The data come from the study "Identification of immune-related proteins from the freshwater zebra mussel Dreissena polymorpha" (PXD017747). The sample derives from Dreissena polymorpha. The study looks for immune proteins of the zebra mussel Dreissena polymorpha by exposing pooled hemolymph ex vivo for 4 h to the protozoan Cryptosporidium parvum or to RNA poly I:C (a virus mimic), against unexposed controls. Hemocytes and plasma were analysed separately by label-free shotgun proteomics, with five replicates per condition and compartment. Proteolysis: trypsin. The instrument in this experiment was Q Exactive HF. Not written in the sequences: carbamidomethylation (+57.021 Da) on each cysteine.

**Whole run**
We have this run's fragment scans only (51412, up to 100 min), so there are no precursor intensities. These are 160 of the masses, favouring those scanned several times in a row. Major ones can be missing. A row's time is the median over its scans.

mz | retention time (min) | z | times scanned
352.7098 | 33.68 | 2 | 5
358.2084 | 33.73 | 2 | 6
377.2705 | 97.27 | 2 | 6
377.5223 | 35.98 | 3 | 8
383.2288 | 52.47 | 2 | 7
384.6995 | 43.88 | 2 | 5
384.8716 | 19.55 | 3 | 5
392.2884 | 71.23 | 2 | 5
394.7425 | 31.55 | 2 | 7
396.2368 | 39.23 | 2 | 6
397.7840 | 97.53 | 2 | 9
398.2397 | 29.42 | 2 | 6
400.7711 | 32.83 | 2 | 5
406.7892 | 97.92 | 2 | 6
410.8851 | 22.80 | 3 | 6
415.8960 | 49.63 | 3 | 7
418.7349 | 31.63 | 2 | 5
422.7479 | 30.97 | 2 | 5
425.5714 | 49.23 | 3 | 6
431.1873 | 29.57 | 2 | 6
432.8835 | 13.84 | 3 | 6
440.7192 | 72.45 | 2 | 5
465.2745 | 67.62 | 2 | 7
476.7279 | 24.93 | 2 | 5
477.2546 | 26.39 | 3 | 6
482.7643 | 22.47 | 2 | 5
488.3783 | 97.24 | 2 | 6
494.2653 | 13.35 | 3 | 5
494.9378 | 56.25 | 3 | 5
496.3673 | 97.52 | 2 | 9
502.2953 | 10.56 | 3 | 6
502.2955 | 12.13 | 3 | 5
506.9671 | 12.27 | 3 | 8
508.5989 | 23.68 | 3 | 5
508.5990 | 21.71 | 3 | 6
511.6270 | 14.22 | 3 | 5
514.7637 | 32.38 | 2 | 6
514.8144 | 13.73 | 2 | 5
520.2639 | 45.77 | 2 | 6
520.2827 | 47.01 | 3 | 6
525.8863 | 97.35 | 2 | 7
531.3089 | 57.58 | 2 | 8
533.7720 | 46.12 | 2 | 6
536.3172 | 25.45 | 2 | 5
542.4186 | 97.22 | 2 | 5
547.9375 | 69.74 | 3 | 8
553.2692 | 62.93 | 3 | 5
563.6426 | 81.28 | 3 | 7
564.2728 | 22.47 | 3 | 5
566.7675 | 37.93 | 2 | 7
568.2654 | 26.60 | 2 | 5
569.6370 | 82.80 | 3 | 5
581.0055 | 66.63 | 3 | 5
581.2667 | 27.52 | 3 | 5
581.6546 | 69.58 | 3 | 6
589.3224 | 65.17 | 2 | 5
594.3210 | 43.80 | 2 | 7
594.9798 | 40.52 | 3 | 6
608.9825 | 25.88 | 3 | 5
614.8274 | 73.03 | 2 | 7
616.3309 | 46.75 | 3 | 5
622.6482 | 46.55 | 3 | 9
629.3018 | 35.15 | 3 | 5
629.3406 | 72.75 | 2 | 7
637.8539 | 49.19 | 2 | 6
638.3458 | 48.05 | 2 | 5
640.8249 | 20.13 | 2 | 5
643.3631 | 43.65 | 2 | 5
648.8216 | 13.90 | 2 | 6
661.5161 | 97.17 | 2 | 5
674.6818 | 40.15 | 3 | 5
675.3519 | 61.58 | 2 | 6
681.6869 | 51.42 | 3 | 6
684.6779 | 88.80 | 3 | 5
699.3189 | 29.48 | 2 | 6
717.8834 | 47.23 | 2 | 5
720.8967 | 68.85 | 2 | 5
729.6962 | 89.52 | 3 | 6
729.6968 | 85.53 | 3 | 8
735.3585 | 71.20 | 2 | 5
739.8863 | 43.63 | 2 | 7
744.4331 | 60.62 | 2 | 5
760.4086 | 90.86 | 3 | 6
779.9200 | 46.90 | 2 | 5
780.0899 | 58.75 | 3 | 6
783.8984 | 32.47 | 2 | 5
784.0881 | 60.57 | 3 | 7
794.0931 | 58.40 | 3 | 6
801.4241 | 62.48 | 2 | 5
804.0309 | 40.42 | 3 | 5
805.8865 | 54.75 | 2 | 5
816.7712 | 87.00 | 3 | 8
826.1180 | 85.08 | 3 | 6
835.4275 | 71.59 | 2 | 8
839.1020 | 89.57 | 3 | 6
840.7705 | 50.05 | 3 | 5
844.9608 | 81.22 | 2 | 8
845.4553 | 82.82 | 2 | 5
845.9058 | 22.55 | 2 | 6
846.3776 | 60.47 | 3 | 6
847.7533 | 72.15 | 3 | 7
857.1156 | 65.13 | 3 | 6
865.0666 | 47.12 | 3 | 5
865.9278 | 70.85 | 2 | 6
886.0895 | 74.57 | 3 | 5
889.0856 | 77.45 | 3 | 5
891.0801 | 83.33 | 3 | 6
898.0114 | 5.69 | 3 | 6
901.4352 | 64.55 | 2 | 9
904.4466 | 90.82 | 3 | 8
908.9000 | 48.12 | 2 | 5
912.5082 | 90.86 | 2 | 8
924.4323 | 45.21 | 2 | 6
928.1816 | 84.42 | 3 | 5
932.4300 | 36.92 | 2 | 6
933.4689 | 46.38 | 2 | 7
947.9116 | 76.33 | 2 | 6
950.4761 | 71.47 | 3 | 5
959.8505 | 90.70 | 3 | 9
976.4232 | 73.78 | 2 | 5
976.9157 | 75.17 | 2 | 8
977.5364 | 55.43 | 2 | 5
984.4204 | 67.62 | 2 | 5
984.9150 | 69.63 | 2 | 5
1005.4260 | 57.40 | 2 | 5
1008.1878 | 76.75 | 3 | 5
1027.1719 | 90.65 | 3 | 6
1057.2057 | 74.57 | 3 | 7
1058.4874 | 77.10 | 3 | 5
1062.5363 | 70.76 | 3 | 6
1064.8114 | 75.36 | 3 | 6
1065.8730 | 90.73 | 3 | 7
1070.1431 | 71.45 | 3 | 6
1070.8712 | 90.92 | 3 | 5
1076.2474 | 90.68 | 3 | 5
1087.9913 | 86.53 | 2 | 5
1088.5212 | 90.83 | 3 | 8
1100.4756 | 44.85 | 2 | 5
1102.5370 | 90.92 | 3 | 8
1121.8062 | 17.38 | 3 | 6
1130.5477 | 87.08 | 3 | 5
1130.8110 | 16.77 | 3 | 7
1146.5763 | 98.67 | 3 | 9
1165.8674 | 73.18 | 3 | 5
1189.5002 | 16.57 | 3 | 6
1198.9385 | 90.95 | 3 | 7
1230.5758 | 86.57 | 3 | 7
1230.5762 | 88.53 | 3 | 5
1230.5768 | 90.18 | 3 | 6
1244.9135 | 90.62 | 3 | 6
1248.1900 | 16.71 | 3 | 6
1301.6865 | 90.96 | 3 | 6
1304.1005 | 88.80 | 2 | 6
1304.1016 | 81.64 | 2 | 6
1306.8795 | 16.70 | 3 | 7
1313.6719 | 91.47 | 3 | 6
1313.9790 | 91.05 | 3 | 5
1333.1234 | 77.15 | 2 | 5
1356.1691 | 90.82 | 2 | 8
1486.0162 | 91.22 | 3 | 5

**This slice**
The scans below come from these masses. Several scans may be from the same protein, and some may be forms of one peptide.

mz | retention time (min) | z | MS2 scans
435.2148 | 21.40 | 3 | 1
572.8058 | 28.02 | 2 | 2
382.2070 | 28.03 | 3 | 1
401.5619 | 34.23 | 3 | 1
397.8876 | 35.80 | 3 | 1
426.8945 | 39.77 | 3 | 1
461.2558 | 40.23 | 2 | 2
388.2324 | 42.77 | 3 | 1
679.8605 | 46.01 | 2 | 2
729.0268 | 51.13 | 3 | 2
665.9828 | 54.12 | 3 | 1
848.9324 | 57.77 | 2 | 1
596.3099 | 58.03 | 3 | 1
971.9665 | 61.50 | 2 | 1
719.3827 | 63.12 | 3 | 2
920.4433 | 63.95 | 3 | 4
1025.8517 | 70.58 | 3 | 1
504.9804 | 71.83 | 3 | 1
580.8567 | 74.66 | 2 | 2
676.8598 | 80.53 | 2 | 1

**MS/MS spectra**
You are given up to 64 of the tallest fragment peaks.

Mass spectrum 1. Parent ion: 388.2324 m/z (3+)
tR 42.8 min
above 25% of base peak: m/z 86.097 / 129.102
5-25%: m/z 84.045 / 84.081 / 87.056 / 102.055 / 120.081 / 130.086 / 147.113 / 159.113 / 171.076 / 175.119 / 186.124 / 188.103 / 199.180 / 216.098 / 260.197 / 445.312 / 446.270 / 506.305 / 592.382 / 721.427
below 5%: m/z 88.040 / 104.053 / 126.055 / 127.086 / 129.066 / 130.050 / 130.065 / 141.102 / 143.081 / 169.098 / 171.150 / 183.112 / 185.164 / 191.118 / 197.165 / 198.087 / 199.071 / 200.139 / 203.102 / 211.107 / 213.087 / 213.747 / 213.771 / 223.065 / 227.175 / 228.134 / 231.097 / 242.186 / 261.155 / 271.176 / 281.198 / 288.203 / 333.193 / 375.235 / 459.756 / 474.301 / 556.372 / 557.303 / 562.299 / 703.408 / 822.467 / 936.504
Matches: {"LINTEFGKLK": 0.99}
Source protein: Large ribosomal subunit protein eL14 (DPMN_171059, A0A9D4DZ23)
Peak identities:
* 84.045 = imm E-H2O
* 84.081 = imm K-NH3
* 86.097 = imm L/I
* 87.056 = imm N
* 102.055 = imm E
* 120.081 = imm F
* 129.102 = y1-H2O
* 130.086 = y1-NH3
* 147.113 = y1
* 186.124 = internal GK
* 188.103 = internal NT-CO
* 198.087 = internal NT-H2O
* 199.180 = a2
* 200.139 = internal IN-CO
* 203.102 = internal TE-CO
* 213.087 = internal TE-H2O
* 216.098 = internal NT
* 227.175 = b2
* 228.134 = internal IN
* 231.097 = internal TE
* 242.186 = y2-H2O
* 260.197 = y2
* 333.193 = internal FGK
* 445.312 = y4
* 459.756 = y8-H2O++
* 592.382 = y5
* 703.408 = y6-H2O
* 721.427 = y6
* 822.467 = y7
* 936.504 = y8

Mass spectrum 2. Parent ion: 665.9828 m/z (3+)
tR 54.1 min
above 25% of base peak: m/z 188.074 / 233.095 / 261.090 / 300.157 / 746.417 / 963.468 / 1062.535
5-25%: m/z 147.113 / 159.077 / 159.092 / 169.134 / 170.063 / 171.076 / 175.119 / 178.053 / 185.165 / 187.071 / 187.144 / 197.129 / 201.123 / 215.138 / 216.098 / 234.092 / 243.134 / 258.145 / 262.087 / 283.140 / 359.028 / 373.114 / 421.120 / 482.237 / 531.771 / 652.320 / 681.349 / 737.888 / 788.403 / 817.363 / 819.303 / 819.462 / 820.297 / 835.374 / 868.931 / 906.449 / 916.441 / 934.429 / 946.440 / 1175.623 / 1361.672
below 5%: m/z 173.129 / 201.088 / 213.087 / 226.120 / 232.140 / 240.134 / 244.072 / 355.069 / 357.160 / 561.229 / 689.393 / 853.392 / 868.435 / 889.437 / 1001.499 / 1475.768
Matches: {"MECTLGEIVGCGSGRIEK": 0.99}
Source protein: C2 domain-containing protein (DPMN_004836, A0A9D4MSB7)
Peak identities:
* 147.113 = y1
* 159.077 = internal GE-CO
* 187.071 = internal GE
* 187.144 = internal TL-CO
* 197.129 = internal TL-H2O
* 215.138 = internal TL
* 233.095 = a2
* 234.092 = internal CT-CO
* 243.134 = internal EI
* 258.145 = y2-H2O
* 261.090 = b2
* 262.087 = internal CT
* 300.157 = internal LGE
* 421.120 = b3
* 482.237 = y9++
* 531.771 = y10++
* 681.349 = y13++
* 689.393 = y6
* 737.888 = y14++
* 746.417 = y7
* 788.403 = y15++
* 868.435 = y16++
* 906.449 = y8
* 946.440 = y9-NH3
* 963.468 = y9
* 1062.535 = y10
* 1175.623 = y11
* 1361.672 = y13

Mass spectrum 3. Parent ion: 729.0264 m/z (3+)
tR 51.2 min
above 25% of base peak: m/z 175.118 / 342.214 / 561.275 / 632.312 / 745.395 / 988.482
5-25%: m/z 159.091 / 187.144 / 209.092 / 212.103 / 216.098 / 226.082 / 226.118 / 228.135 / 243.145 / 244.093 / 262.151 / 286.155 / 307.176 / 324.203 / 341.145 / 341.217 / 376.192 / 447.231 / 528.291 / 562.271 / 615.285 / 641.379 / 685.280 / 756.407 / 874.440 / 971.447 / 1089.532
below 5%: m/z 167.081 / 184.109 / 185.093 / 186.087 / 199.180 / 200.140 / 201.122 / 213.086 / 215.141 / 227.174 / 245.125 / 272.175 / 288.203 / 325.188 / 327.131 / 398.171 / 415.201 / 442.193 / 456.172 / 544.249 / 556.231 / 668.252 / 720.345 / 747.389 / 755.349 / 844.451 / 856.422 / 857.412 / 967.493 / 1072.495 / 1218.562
Matches: {"NKVWLDPNETNEIANANSR": 0.99}
Source protein: Ribosomal protein L19 (DPMN_022613, A0A9D4NQE4)
Peak identities:
* 159.091 = imm W
* 175.118 = y1
* 184.109 = internal PN-CO
* 185.093 = internal DP-CO
* 186.087 = internal AN
* 212.103 = internal PN
* 213.086 = internal DP
* 216.098 = internal TN
* 226.082 = internal NE-H2O
* 226.118 = b2-NH3
* 243.145 = b2
* 244.093 = internal NE
* 245.125 = y2-NH3
* 262.151 = y2
* 286.155 = internal VW
* 324.203 = b3-H2O
* 325.188 = b3-NH3
* 327.131 = internal DPN
* 341.145 = internal PNE
* 342.214 = b3
* 376.192 = y3
* 415.201 = internal WLD
* 442.193 = internal PNET
* 447.231 = y4
* 456.172 = internal DPNE
* 528.291 = b4
* 544.249 = y5-NH3
* 561.275 = y5
* 615.285 = y6-NH3
* 632.312 = y6
* 641.379 = b5
* 685.280 = internal PNETNE
* 745.395 = y7
* 756.407 = b6
* 856.422 = y8-H2O
* 857.412 = y8-NH3
* 874.440 = y8
* 967.493 = b8
* 971.447 = y9-NH3
* 988.482 = y9
* 1072.495 = y10-NH3
* 1089.532 = y10
* 1218.562 = y11

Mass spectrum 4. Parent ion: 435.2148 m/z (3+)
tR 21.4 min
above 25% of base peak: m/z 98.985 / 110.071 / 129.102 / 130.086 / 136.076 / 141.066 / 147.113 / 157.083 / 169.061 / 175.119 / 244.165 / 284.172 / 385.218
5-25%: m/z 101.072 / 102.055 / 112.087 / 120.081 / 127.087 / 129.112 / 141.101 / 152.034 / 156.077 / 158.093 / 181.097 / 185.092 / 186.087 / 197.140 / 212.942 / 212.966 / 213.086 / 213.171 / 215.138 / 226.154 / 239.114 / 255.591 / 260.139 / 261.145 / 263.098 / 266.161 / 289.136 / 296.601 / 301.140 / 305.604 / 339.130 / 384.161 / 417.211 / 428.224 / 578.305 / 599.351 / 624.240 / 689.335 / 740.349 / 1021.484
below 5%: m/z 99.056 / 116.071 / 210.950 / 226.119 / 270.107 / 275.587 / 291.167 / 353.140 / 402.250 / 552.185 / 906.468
Matches: {"ANPDGSYTITHK": 0.99}
Source protein: C2 domain-containing protein (DPMN_004836, A0A9D4MSB7)
Peak identities:
* 110.071 = imm H
* 129.102 = y1-H2O
* 130.086 = y1-NH3
* 136.076 = imm Y
* 147.113 = y1
* 158.093 = a2
* 169.061 = b2-NH3
* 186.087 = b2
* 266.161 = y2-H2O
* 270.107 = internal PDG
* 284.172 = y2
* 385.218 = y3
* 599.351 = y5
* 906.468 = y8

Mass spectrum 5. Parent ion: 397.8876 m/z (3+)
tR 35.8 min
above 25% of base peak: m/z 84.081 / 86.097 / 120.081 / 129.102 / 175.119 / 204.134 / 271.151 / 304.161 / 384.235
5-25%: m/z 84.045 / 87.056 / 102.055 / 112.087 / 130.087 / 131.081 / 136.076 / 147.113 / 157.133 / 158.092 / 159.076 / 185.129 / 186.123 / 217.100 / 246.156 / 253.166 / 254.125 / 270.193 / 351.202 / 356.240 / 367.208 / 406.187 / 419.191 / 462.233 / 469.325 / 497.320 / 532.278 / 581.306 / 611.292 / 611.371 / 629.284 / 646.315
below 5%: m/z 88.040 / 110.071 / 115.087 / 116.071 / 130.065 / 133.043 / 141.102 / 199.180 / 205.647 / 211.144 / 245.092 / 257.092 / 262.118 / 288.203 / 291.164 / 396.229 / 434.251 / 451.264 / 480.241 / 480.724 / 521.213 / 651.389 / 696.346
Matches: {"NRLINTEFGK": 0.99}
Source protein: Large ribosomal subunit protein eL14 (DPMN_171059, A0A9D4DZ23)
Peak identities:
* 84.045 = imm E-H2O
* 84.081 = imm K-NH3
* 86.097 = imm L/I
* 87.056 = a1
* 102.055 = imm E
* 112.087 = imm R-NH3
* 120.081 = imm F
* 129.102 = y1-H2O
* 130.087 = y1-NH3
* 147.113 = y1
* 186.123 = y2-H2O
* 204.134 = y2
* 254.125 = b2-NH3
* 270.193 = internal RL
* 271.151 = b2
* 351.202 = y3
* 356.240 = a3
* 367.208 = b3-NH3
* 384.235 = b3
* 462.233 = y4-H2O
* 469.325 = a4
* 480.241 = y4
* 497.320 = b4

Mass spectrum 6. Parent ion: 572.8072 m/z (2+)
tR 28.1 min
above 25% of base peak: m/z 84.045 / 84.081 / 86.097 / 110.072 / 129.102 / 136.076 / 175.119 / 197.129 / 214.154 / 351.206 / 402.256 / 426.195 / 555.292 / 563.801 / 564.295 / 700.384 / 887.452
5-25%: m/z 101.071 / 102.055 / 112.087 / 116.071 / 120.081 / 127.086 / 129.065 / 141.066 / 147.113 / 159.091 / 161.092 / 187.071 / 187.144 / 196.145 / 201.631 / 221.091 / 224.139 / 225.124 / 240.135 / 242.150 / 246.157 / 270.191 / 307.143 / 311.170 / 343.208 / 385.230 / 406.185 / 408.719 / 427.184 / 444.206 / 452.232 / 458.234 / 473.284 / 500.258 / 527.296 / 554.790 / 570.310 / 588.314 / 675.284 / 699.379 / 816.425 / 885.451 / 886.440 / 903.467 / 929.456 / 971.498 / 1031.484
Matches: {"QLSDIADARR": 0.98}
Source protein: Ribosomal protein L19 (DPMN_022613, A0A9D4NQE4)
Peak identities:
* 84.045 = imm Q-NH3
* 86.097 = imm L/I
* 101.071 = a1
* 112.087 = imm R-NH3
* 175.119 = y1
* 187.071 = internal AD
* 214.154 = a2
* 224.139 = b2-H2O
* 225.124 = b2-NH3
* 242.150 = b2
* 311.170 = b3-H2O
* 351.206 = y6++
* 385.230 = y3-NH3
* 402.256 = y3
* 408.719 = y7++
* 426.195 = b4-H2O
* 427.184 = b4-NH3
* 444.206 = b4
* 452.232 = y8++
* 500.258 = y4-NH3
* 563.801 = parent-H2O++
* 564.295 = parent-NH3++
* 570.310 = y5-H2O
* 588.314 = y5
* 816.425 = y7
* 885.451 = y8-H2O
* 886.440 = y8-NH3
* 903.467 = y8

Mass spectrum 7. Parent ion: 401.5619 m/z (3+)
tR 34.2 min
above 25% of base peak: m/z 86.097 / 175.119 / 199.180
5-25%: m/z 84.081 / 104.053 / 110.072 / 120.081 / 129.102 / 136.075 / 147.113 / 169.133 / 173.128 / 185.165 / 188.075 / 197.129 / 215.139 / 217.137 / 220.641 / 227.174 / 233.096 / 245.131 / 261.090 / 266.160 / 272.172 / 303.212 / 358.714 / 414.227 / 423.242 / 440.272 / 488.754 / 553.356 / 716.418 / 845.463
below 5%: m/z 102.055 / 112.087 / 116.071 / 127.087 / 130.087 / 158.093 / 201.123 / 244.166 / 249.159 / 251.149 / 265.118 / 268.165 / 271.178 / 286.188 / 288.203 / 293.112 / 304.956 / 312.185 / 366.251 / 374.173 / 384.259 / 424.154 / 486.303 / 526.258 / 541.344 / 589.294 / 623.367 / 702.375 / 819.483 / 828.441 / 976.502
Matches: {"ILMEYIHKR": 0.99}
Source protein: Ribosomal protein L19 (DPMN_022613, A0A9D4NQE4)
Peak identities:
* 84.081 = imm K-NH3
* 86.097 = imm L/I
* 102.055 = imm E
* 104.053 = imm M
* 110.072 = imm H
* 112.087 = imm R-NH3
* 136.075 = imm Y
* 158.093 = y1-NH3
* 175.119 = y1
* 199.180 = a2
* 217.137 = internal LM-CO
* 220.641 = y3++
* 227.174 = b2
* 233.096 = internal ME-CO
* 245.131 = internal LM
* 251.149 = internal IH
* 261.090 = internal ME
* 265.118 = internal EY-CO
* 266.160 = internal HK
* 286.188 = y2-NH3
* 293.112 = internal EY
* 303.212 = y2
* 358.714 = y5++
* 374.173 = internal LME
* 414.227 = y6-H2O++
* 424.154 = internal MEY
* 440.272 = y3
* 488.754 = y7++
* 553.356 = y4
* 716.418 = y5
* 828.441 = y6-NH3
* 845.463 = y6
* 976.502 = y7

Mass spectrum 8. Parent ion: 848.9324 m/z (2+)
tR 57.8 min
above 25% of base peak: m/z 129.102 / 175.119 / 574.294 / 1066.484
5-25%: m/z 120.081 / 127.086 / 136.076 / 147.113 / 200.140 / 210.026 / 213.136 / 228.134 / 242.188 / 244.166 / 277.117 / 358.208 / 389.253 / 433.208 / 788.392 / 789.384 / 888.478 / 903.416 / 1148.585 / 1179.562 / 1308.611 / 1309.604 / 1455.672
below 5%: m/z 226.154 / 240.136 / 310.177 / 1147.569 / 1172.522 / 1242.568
Matches: {"LKFEIYDVDSPSQR": 0.98}
Source protein: C2 domain-containing protein (DPMN_004836, A0A9D4MSB7)
Peak identities:
* 120.081 = imm F
* 136.076 = imm Y
* 175.119 = y1
* 242.188 = b2
* 277.117 = internal FE
* 389.253 = b3
* 574.294 = y5
* 788.392 = y7
* 903.416 = y8
* 1066.484 = y9
* 1179.562 = y10
* 1308.611 = y11
* 1309.604 = y11 13C
* 1455.672 = y12

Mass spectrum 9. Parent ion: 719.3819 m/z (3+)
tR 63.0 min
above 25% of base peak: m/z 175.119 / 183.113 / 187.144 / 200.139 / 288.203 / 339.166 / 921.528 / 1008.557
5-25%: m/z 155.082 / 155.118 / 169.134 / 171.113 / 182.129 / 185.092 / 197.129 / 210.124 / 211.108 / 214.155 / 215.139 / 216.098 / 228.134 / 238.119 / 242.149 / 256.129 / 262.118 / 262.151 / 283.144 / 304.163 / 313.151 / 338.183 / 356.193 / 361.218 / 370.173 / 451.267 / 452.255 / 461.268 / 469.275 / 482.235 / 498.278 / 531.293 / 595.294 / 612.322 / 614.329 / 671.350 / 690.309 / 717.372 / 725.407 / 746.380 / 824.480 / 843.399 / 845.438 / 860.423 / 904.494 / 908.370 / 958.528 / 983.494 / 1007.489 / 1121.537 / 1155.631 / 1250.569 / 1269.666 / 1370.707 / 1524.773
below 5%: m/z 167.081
Matches: {"QVQLYGPTNFSPVINHVSR": 0.99}
Source protein: C2 domain-containing protein (DPMN_004836, A0A9D4MSB7)
Peak identities:
* 155.082 = internal GP
* 167.081 = internal SP-H2O
* 169.134 = internal PV-CO
* 175.119 = y1
* 185.092 = internal SP
* 197.129 = internal PV
* 200.139 = a2
* 210.124 = b2-H2O
* 211.108 = b2-NH3
* 214.155 = internal QL-CO
* 216.098 = internal TN
* 228.134 = b2
* 238.119 = internal GPT-H2O
* 242.149 = internal QL
* 256.129 = internal GPT
* 262.118 = internal NF
* 262.151 = y2
* 313.151 = internal PTN
* 338.183 = b3-H2O
* 339.166 = b3-NH3
* 356.193 = b3
* 361.218 = y3
* 370.173 = internal GPTN
* 451.267 = b4-H2O
* 452.255 = b4-NH3
* 461.268 = y8++
* 469.275 = b4
* 498.278 = y4
* 595.294 = y5-NH3
* 612.322 = y5
* 614.329 = b5-H2O
* 671.350 = b6-H2O
* 725.407 = y6
* 824.480 = y7
* 904.494 = y8-NH3
* 921.528 = y8
* 983.494 = b9-H2O
* 1008.557 = y9
* 1155.631 = y10
* 1269.666 = y11
* 1370.707 = y12
* 1524.773 = y14
Likely interfering peptide: TLEAAM[Oxidation]CLENFNSQNIER/3 at m/z 719.33, with b2 215.139, y2 304.163, y6 746.380, y7 860.423, y8 1007.489, y9 1121.537, y10 1250.569

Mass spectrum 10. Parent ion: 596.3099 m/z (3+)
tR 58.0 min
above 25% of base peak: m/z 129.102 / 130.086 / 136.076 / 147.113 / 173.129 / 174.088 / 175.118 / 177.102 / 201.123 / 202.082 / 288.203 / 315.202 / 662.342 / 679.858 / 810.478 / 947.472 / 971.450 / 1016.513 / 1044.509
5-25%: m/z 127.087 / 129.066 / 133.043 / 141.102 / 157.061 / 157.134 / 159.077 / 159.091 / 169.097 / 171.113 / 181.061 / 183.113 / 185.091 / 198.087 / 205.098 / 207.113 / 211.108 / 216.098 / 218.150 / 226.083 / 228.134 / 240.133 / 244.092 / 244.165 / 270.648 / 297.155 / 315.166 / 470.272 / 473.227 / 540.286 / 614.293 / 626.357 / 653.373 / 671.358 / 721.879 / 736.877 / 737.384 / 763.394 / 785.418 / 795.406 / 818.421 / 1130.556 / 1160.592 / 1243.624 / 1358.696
Matches: {"NSLNPTWRPFCVPAK": 0.99}
Source protein: C2 domain-containing protein (DPMN_004836, A0A9D4MSB7)
Peak identities:
* 129.102 = y1-H2O
* 130.086 = y1-NH3
* 133.043 = imm C(cam)
* 147.113 = y1
* 159.091 = imm W
* 174.088 = a2
* 201.123 = y2-NH3
* 202.082 = b2
* 218.150 = y2
* 297.155 = b3-H2O
* 315.166 = b3
* 315.202 = y3
* 679.858 = y11++
* 736.877 = y12++
* 737.384 = y12++ 13C
* 818.421 = y7
* 1160.592 = y9
* 1358.696 = y11

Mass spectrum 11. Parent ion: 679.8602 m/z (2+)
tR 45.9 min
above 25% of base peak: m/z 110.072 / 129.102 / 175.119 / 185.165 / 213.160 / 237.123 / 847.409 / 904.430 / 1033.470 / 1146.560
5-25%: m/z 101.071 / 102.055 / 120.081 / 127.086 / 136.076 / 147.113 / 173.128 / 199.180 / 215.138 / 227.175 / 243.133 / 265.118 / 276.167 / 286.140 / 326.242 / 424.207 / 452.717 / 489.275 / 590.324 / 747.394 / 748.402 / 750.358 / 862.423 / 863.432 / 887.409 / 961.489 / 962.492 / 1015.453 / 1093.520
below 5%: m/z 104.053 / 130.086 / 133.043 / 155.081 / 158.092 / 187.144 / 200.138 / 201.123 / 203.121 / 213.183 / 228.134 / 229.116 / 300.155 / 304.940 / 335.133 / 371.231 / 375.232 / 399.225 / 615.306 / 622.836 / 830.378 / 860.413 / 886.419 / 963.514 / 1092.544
Matches: {"VLIEGPCTNVTR": 0.99}
Source protein: Large ribosomal subunit protein eL14 (DPMN_171059, A0A9D4DZ23)
Peak identities:
* 102.055 = imm E
* 127.086 = internal GP-CO
* 133.043 = imm C(cam)
* 155.081 = internal GP
* 158.092 = y1-NH3
* 173.128 = internal VT-CO
* 175.119 = y1
* 185.165 = a2
* 199.180 = internal LI-CO
* 201.123 = internal VT
* 213.160 = b2
* 215.138 = internal IE-CO
* 227.175 = internal LI
* 243.133 = internal IE
* 276.167 = y2
* 300.155 = internal IEG
* 326.242 = b3
* 375.232 = y3
* 424.207 = y7++
* 452.717 = y8++
* 489.275 = y4
* 590.324 = y5
* 750.358 = y6
* 830.378 = y7-NH3
* 847.409 = y7
* 886.419 = y8-H2O
* 887.409 = y8-NH3
* 904.430 = y8
* 1015.453 = y9-H2O
* 1033.470 = y9
* 1146.560 = y10

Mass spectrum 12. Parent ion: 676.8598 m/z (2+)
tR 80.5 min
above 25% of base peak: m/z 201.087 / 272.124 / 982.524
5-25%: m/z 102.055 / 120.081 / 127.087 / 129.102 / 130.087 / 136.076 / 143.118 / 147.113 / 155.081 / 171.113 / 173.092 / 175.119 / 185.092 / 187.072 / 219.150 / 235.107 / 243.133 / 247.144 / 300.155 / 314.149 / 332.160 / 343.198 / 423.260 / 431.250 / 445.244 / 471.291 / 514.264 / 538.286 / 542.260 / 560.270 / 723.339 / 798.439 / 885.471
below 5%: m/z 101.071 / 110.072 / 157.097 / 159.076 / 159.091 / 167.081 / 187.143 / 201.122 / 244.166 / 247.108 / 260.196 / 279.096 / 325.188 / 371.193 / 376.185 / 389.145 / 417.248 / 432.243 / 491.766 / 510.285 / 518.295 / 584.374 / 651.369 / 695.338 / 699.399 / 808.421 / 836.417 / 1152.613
Matches: {"AEAVPSFLDYLK": 0.99}
Source protein: C2 domain-containing protein (DPMN_004836, A0A9D4MSB7)
Peak identities:
* 102.055 = imm E
* 120.081 = imm F
* 129.102 = y1-H2O
* 130.087 = y1-NH3
* 136.076 = imm Y
* 143.118 = internal AV-CO
* 147.113 = y1
* 157.097 = internal PS-CO
* 167.081 = internal PS-H2O
* 171.113 = internal AV
* 173.092 = a2
* 185.092 = internal PS
* 201.087 = b2
* 235.107 = internal SF
* 260.196 = y2
* 272.124 = b3
* 279.096 = internal DY
* 300.155 = internal EAV
* 314.149 = internal PSF-H2O
* 332.160 = internal PSF
* 343.198 = a4
* 371.193 = b4
* 376.185 = internal FLD
* 423.260 = y3
* 445.244 = internal PSFL
* 491.766 = y8++
* 538.286 = y4
* 560.270 = internal PSFLD
* 651.369 = y5
* 723.339 = internal PSFLDY
* 798.439 = y6
* 885.471 = y7
* 982.524 = y8

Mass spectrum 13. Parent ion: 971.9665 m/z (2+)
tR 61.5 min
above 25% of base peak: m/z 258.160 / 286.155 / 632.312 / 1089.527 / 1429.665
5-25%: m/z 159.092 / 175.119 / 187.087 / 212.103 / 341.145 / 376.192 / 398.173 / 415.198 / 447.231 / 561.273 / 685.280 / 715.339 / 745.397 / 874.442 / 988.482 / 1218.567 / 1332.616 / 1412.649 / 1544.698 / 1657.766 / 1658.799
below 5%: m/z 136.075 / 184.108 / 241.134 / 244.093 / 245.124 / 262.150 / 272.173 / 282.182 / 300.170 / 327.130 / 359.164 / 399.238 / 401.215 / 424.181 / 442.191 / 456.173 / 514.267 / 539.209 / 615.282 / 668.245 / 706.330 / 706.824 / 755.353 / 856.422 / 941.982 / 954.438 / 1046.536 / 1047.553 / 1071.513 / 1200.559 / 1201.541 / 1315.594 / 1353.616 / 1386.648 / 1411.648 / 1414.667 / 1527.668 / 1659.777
Compared with scan 3, the neutral mass is about 242.14 Da lighter. Recurring here: scan 3's y4, y5, y6, y7, y8, y9, y10 and y11. Shifted by that mass: that scan's b4 to 286.155 (b2 here), b5 to 399.238 (b3 here), b6 to 514.267 (b4 here).
Matches: {"VWLDPNETNEIANANSR": 0.99}
Source protein: Ribosomal protein L19 (DPMN_022613, A0A9D4NQE4)
Peak identities:
* 159.092 = imm W
* 175.119 = y1
* 184.108 = internal PN-CO
* 212.103 = internal PN
* 244.093 = internal NE
* 245.124 = y2-NH3
* 258.160 = a2
* 262.150 = y2
* 286.155 = b2
* 300.170 = internal WL
* 327.130 = internal DPN
* 341.145 = internal PNE
* 359.164 = y3-NH3
* 376.192 = y3
* 399.238 = b3
* 415.198 = internal WLD
* 442.191 = internal PNET
* 447.231 = y4
* 456.173 = internal DPNE
* 514.267 = b4
* 561.273 = y5
* 615.282 = y6-NH3
* 632.312 = y6
* 685.280 = internal PNETNE
* 706.330 = y13-H2O++
* 706.824 = y13-NH3++
* 715.339 = y13++
* 745.397 = y7
* 856.422 = y8-H2O
* 874.442 = y8
* 988.482 = y9
* 1071.513 = y10-H2O
* 1089.527 = y10
* 1200.559 = y11-H2O
* 1201.541 = y11-NH3
* 1218.567 = y11
* 1315.594 = y12-NH3
* 1332.616 = y12
* 1411.648 = y13-H2O
* 1412.649 = y13-NH3
* 1429.665 = y13
* 1527.668 = y14-NH3
* 1544.698 = y14
* 1657.766 = y15

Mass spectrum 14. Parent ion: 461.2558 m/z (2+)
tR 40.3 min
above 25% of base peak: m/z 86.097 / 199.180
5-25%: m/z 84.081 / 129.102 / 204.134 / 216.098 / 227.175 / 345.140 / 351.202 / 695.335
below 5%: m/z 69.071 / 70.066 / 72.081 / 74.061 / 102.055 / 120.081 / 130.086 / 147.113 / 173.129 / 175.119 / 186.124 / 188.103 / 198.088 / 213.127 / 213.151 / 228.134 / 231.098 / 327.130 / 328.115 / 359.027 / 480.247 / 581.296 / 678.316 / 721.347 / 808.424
Compared with scan 1, this peptide measures about 241.18 Da lighter. Recurring here: that scan's b2 and y1. Shifted by that mass: scan 1's y4 to 204.134 (y2 here), y5 to 351.202 (y3 here), y6 to 480.247 (y4 here), y7 to 581.296 (y5 here), y8 to 695.335 (y6 here).
Matches: {"LINTEFGK": 0.99}
Source protein: Large ribosomal subunit protein eL14 (DPMN_171059, A0A9D4DZ23)
Peak identities:
* 74.061 = imm T
* 84.081 = imm K-NH3
* 86.097 = imm L/I
* 102.055 = imm E
* 120.081 = imm F
* 129.102 = y1-H2O
* 130.086 = y1-NH3
* 147.113 = y1
* 186.124 = y2-H2O
* 188.103 = internal NT-CO
* 198.088 = internal NT-H2O
* 199.180 = a2
* 204.134 = y2
* 216.098 = internal NT
* 227.175 = b2
* 228.134 = internal IN
* 231.098 = internal TE
* 327.130 = internal NTE-H2O
* 345.140 = internal NTE
* 351.202 = y3
* 480.247 = y4
* 581.296 = y5
* 678.316 = y6-NH3
* 695.335 = y6
* 808.424 = y7

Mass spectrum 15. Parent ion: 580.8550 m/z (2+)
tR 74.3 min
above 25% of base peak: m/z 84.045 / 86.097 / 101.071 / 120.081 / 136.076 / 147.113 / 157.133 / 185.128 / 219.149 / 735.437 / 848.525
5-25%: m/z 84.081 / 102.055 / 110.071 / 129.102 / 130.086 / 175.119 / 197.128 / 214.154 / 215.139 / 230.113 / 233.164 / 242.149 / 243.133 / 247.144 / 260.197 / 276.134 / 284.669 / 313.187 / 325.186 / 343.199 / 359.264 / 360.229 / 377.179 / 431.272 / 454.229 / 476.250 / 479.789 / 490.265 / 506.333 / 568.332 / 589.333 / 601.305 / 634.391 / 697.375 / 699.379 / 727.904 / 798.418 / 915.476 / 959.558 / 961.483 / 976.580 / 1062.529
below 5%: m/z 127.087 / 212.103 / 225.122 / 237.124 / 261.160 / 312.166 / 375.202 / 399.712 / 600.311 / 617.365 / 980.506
Matches: {"ALQLTQFVLK": 0.99}
Source protein: Large ribosomal subunit protein eL14 (DPMN_171059, A0A9D4DZ23)
Peak identities:
* 84.045 = imm Q-NH3
* 84.081 = imm K-NH3
* 86.097 = imm L/I
* 101.071 = imm Q
* 120.081 = imm F
* 129.102 = y1-H2O
* 130.086 = y1-NH3
* 147.113 = y1
* 157.133 = a2
* 185.128 = b2
* 197.128 = internal LT-H2O
* 212.103 = internal TQ-H2O
* 214.154 = internal LQ-CO
* 215.139 = internal LT
* 219.149 = internal FV-CO
* 230.113 = internal TQ
* 242.149 = internal LQ
* 247.144 = internal FV
* 260.197 = y2
* 276.134 = internal QF
* 313.187 = b3
* 325.186 = internal QLT-H2O
* 343.199 = internal QLT
* 359.264 = y3
* 360.229 = internal FVL
* 375.202 = internal QFV
* 377.179 = internal TQF
* 476.250 = internal TQFV
* 479.789 = y8-H2O++
* 490.265 = internal LTQF
* 506.333 = y4
* 617.365 = y5-NH3
* 634.391 = y5
* 735.437 = y6
* 848.525 = y7
* 959.558 = y8-NH3
* 976.580 = y8

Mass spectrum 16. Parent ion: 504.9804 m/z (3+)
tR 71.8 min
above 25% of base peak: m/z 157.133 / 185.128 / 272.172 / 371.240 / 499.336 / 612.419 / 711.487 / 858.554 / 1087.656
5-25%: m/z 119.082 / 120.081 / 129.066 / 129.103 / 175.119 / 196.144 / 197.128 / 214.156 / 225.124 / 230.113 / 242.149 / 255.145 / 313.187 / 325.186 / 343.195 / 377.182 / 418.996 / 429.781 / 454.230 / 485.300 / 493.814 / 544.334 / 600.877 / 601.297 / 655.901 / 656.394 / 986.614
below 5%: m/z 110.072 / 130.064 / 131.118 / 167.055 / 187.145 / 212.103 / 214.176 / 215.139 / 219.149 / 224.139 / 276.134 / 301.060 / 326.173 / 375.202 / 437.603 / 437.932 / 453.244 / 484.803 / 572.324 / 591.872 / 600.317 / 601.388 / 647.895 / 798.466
Relative to scan 15, this peptide measures about 352.22 Da heavier. Shared peaks include scan 15's b2 and b3. Shifted by that mass: that scan's y1 to 499.336 (y4 here), y2 to 612.419 (y5 here), y3 to 711.487 (y6 here), y4 to 858.554 (y7 here), y5 to 986.614 (y8 here).
Matches: {"ALQLTQFVLKVPR": 0.99}
Source protein: Large ribosomal subunit protein eL14 (DPMN_171059, A0A9D4DZ23)
Peak identities:
* 120.081 = imm F
* 157.133 = a2
* 175.119 = y1
* 185.128 = b2
* 187.145 = internal LT-CO
* 197.128 = internal VP
* 212.103 = internal TQ-H2O
* 214.156 = internal LQ-CO
* 215.139 = internal LT
* 230.113 = internal TQ
* 242.149 = internal LQ
* 255.145 = y2-NH3
* 272.172 = y2
* 276.134 = internal QF
* 313.187 = b3
* 325.186 = internal QLT-H2O
* 343.195 = internal QLT
* 371.240 = y3
* 375.202 = internal QFV
* 377.182 = internal TQF
* 429.781 = y7++
* 485.300 = y8-NH3++
* 493.814 = y8++
* 499.336 = y4
* 544.334 = y9++
* 591.872 = y10-H2O++
* 600.877 = y10++
* 612.419 = y5
* 655.901 = y11-H2O++
* 656.394 = y11-NH3++
* 711.487 = y6
* 858.554 = y7
* 986.614 = y8
* 1087.656 = y9

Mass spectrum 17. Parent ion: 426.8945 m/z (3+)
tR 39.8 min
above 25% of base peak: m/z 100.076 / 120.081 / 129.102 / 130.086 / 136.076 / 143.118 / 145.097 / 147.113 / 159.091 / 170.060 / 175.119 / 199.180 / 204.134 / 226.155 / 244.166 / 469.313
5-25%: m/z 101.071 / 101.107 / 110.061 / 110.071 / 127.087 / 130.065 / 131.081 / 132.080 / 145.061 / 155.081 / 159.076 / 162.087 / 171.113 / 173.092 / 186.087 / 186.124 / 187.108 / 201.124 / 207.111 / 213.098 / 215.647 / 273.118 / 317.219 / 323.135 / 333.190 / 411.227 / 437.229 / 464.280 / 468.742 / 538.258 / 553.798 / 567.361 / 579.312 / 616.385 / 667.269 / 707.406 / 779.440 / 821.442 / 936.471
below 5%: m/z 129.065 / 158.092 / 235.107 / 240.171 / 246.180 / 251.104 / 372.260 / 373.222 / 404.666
Matches: {"ATGLDNKDFLGK": 0.99}
Source protein: C2 domain-containing protein (DPMN_004836, A0A9D4MSB7)
Peak identities:
* 101.107 = imm K
* 120.081 = imm F
* 129.102 = y1-H2O
* 130.086 = y1-NH3
* 145.097 = a2
* 147.113 = y1
* 155.081 = b2-H2O
* 173.092 = b2
* 186.124 = y2-H2O
* 187.108 = y2-NH3
* 204.134 = y2
* 317.219 = y3
* 411.227 = y7++
* 464.280 = y4
* 468.742 = y8++
* 553.798 = y10++
* 579.312 = y5
* 707.406 = y6
* 821.442 = y7
* 936.471 = y8

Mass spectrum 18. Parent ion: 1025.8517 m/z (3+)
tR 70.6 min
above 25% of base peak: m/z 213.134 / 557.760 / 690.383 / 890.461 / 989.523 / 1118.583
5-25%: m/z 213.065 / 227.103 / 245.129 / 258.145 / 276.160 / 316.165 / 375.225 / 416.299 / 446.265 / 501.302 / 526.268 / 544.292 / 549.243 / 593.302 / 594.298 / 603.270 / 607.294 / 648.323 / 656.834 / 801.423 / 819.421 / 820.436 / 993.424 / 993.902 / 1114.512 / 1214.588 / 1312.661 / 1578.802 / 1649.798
Matches: no confident match

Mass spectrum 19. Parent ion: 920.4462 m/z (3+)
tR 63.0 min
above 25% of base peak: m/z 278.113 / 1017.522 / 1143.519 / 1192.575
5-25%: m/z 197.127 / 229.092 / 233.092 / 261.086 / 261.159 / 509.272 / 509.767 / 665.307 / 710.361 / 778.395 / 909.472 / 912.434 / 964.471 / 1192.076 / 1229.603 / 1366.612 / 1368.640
Matches: {"YNVPTGFGIHQAMNPDPYRGPWGGK": 0.60, "another sequence or form": 0.40}
Source protein: Uncharacterized protein (DPMN_170078, A0A9D4IDY6), if the peptide is right
Peak identities:
* 197.127 = internal VP
* 261.086 = b2-NH3
* 261.159 = y3
* 278.113 = b2
* 509.272 = y9++
* 1017.522 = y9
* 1192.076 = y22++
* 1192.575 = y22++ 13C
* 1229.603 = y11

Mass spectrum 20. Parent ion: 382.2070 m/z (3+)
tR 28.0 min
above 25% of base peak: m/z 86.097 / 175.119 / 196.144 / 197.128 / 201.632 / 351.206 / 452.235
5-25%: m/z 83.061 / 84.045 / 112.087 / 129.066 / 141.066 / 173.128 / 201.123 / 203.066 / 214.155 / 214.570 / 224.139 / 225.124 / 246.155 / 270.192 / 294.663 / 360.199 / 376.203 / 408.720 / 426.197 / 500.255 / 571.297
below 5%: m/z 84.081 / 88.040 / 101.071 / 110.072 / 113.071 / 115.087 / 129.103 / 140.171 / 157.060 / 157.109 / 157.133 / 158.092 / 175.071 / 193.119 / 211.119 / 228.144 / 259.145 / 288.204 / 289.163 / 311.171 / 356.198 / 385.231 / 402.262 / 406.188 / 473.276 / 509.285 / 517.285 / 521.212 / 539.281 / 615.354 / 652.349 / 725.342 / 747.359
Same neutral mass as scan 6, at another charge and at about the same time. Recurring here: that scan's y1, y6++, y7++ and y8++.
Matches: {"QLSDIADARR": 0.99}
Source protein: Ribosomal protein L19 (DPMN_022613, A0A9D4NQE4)
Peak identities:
* 84.045 = imm Q-NH3
* 86.097 = imm L/I
* 88.040 = imm D
* 101.071 = a1
* 112.087 = imm R-NH3
* 157.109 = y1-H2O
* 158.092 = y1-NH3
* 173.128 = internal LS-CO
* 175.071 = internal SD-CO
* 175.119 = y1
* 193.119 = y3-NH3++
* 201.123 = internal LS
* 201.632 = y3++
* 203.066 = internal SD
* 214.155 = a2
* 224.139 = b2-H2O
* 225.124 = b2-NH3
* 228.144 = internal AR
* 259.145 = y4++
* 294.663 = y5++
* 311.171 = b3-H2O
* 351.206 = y6++
* 376.203 = parent-H2O+++
* 385.231 = y3-NH3
* 408.720 = y7++
* 426.197 = b4-H2O
* 452.235 = y8++
* 500.255 = y4-NH3
* 517.285 = y4
* 539.281 = b5-H2O
* 571.297 = y5-NH3
* 725.342 = b7-H2O

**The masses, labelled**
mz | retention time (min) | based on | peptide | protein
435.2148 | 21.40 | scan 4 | ANPDGSYTITHK | C2 domain-containing protein (A0A9D4MSB7)
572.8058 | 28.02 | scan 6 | QLSDIADARR | Ribosomal protein L19 (A0A9D4NQE4)
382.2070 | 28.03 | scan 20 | QLSDIADARR | Ribosomal protein L19 (A0A9D4NQE4)
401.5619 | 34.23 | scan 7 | ILMEYIHKR | Ribosomal protein L19 (A0A9D4NQE4)
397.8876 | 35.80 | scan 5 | NRLINTEFGK | Large ribosomal subunit protein eL14 (A0A9D4DZ23)
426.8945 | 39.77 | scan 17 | ATGLDNKDFLGK | C2 domain-containing protein (A0A9D4MSB7)
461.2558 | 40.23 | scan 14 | LINTEFGK | Large ribosomal subunit protein eL14 (A0A9D4DZ23)
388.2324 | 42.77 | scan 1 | LINTEFGKLK | Large ribosomal subunit protein eL14 (A0A9D4DZ23)
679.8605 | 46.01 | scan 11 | VLIEGPCTNVTR | Large ribosomal subunit protein eL14 (A0A9D4DZ23)
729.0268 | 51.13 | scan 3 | NKVWLDPNETNEIANANSR | Ribosomal protein L19 (A0A9D4NQE4)
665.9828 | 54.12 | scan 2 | MECTLGEIVGCGSGRIEK | C2 domain-containing protein (A0A9D4MSB7)
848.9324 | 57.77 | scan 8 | LKFEIYDVDSPSQR | C2 domain-containing protein (A0A9D4MSB7)
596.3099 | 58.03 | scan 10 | NSLNPTWRPFCVPAK | C2 domain-containing protein (A0A9D4MSB7)
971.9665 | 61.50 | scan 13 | VWLDPNETNEIANANSR | Ribosomal protein L19 (A0A9D4NQE4)
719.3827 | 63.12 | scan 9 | QVQLYGPTNFSPVINHVSR | C2 domain-containing protein (A0A9D4MSB7)
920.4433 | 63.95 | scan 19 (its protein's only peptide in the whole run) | YNVPTGFGIHQAMNPDPYRGPWGGK (uncertain) | Uncharacterized protein (A0A9D4IDY6), if the peptide is right (rests on one peptide)
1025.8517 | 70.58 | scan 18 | unassigned | -
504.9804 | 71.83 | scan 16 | ALQLTQFVLKVPR | Large ribosomal subunit protein eL14 (A0A9D4DZ23)
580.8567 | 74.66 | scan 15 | ALQLTQFVLK | Large ribosomal subunit protein eL14 (A0A9D4DZ23)
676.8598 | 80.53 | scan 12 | AEAVPSFLDYLK | C2 domain-containing protein (A0A9D4MSB7)

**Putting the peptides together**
- Scans 1, 5, 11, 14, 15 and 16: 6 peptides of Large ribosomal subunit protein eL14 (DPMN_171059, A0A9D4DZ23). These scans cover residues 37-48, 55-67 and 121-132 of its 141 residues.
- Scans 2, 4, 8, 9, 10, 12 and 17: 7 peptides of C2 domain-containing protein (DPMN_004836, A0A9D4MSB7). These scans cover residues 60-73, 83-100, 131-142, 152-163, 169-183, 257-268 and 370-388 of its 492 residues.
- Scans 3, 6, 7, 13 and 20: 4 peptides of Ribosomal protein L19 (DPMN_022613, A0A9D4NQE4). These scans cover residues 20-38, 137-145 and 154-163 of its 195 residues.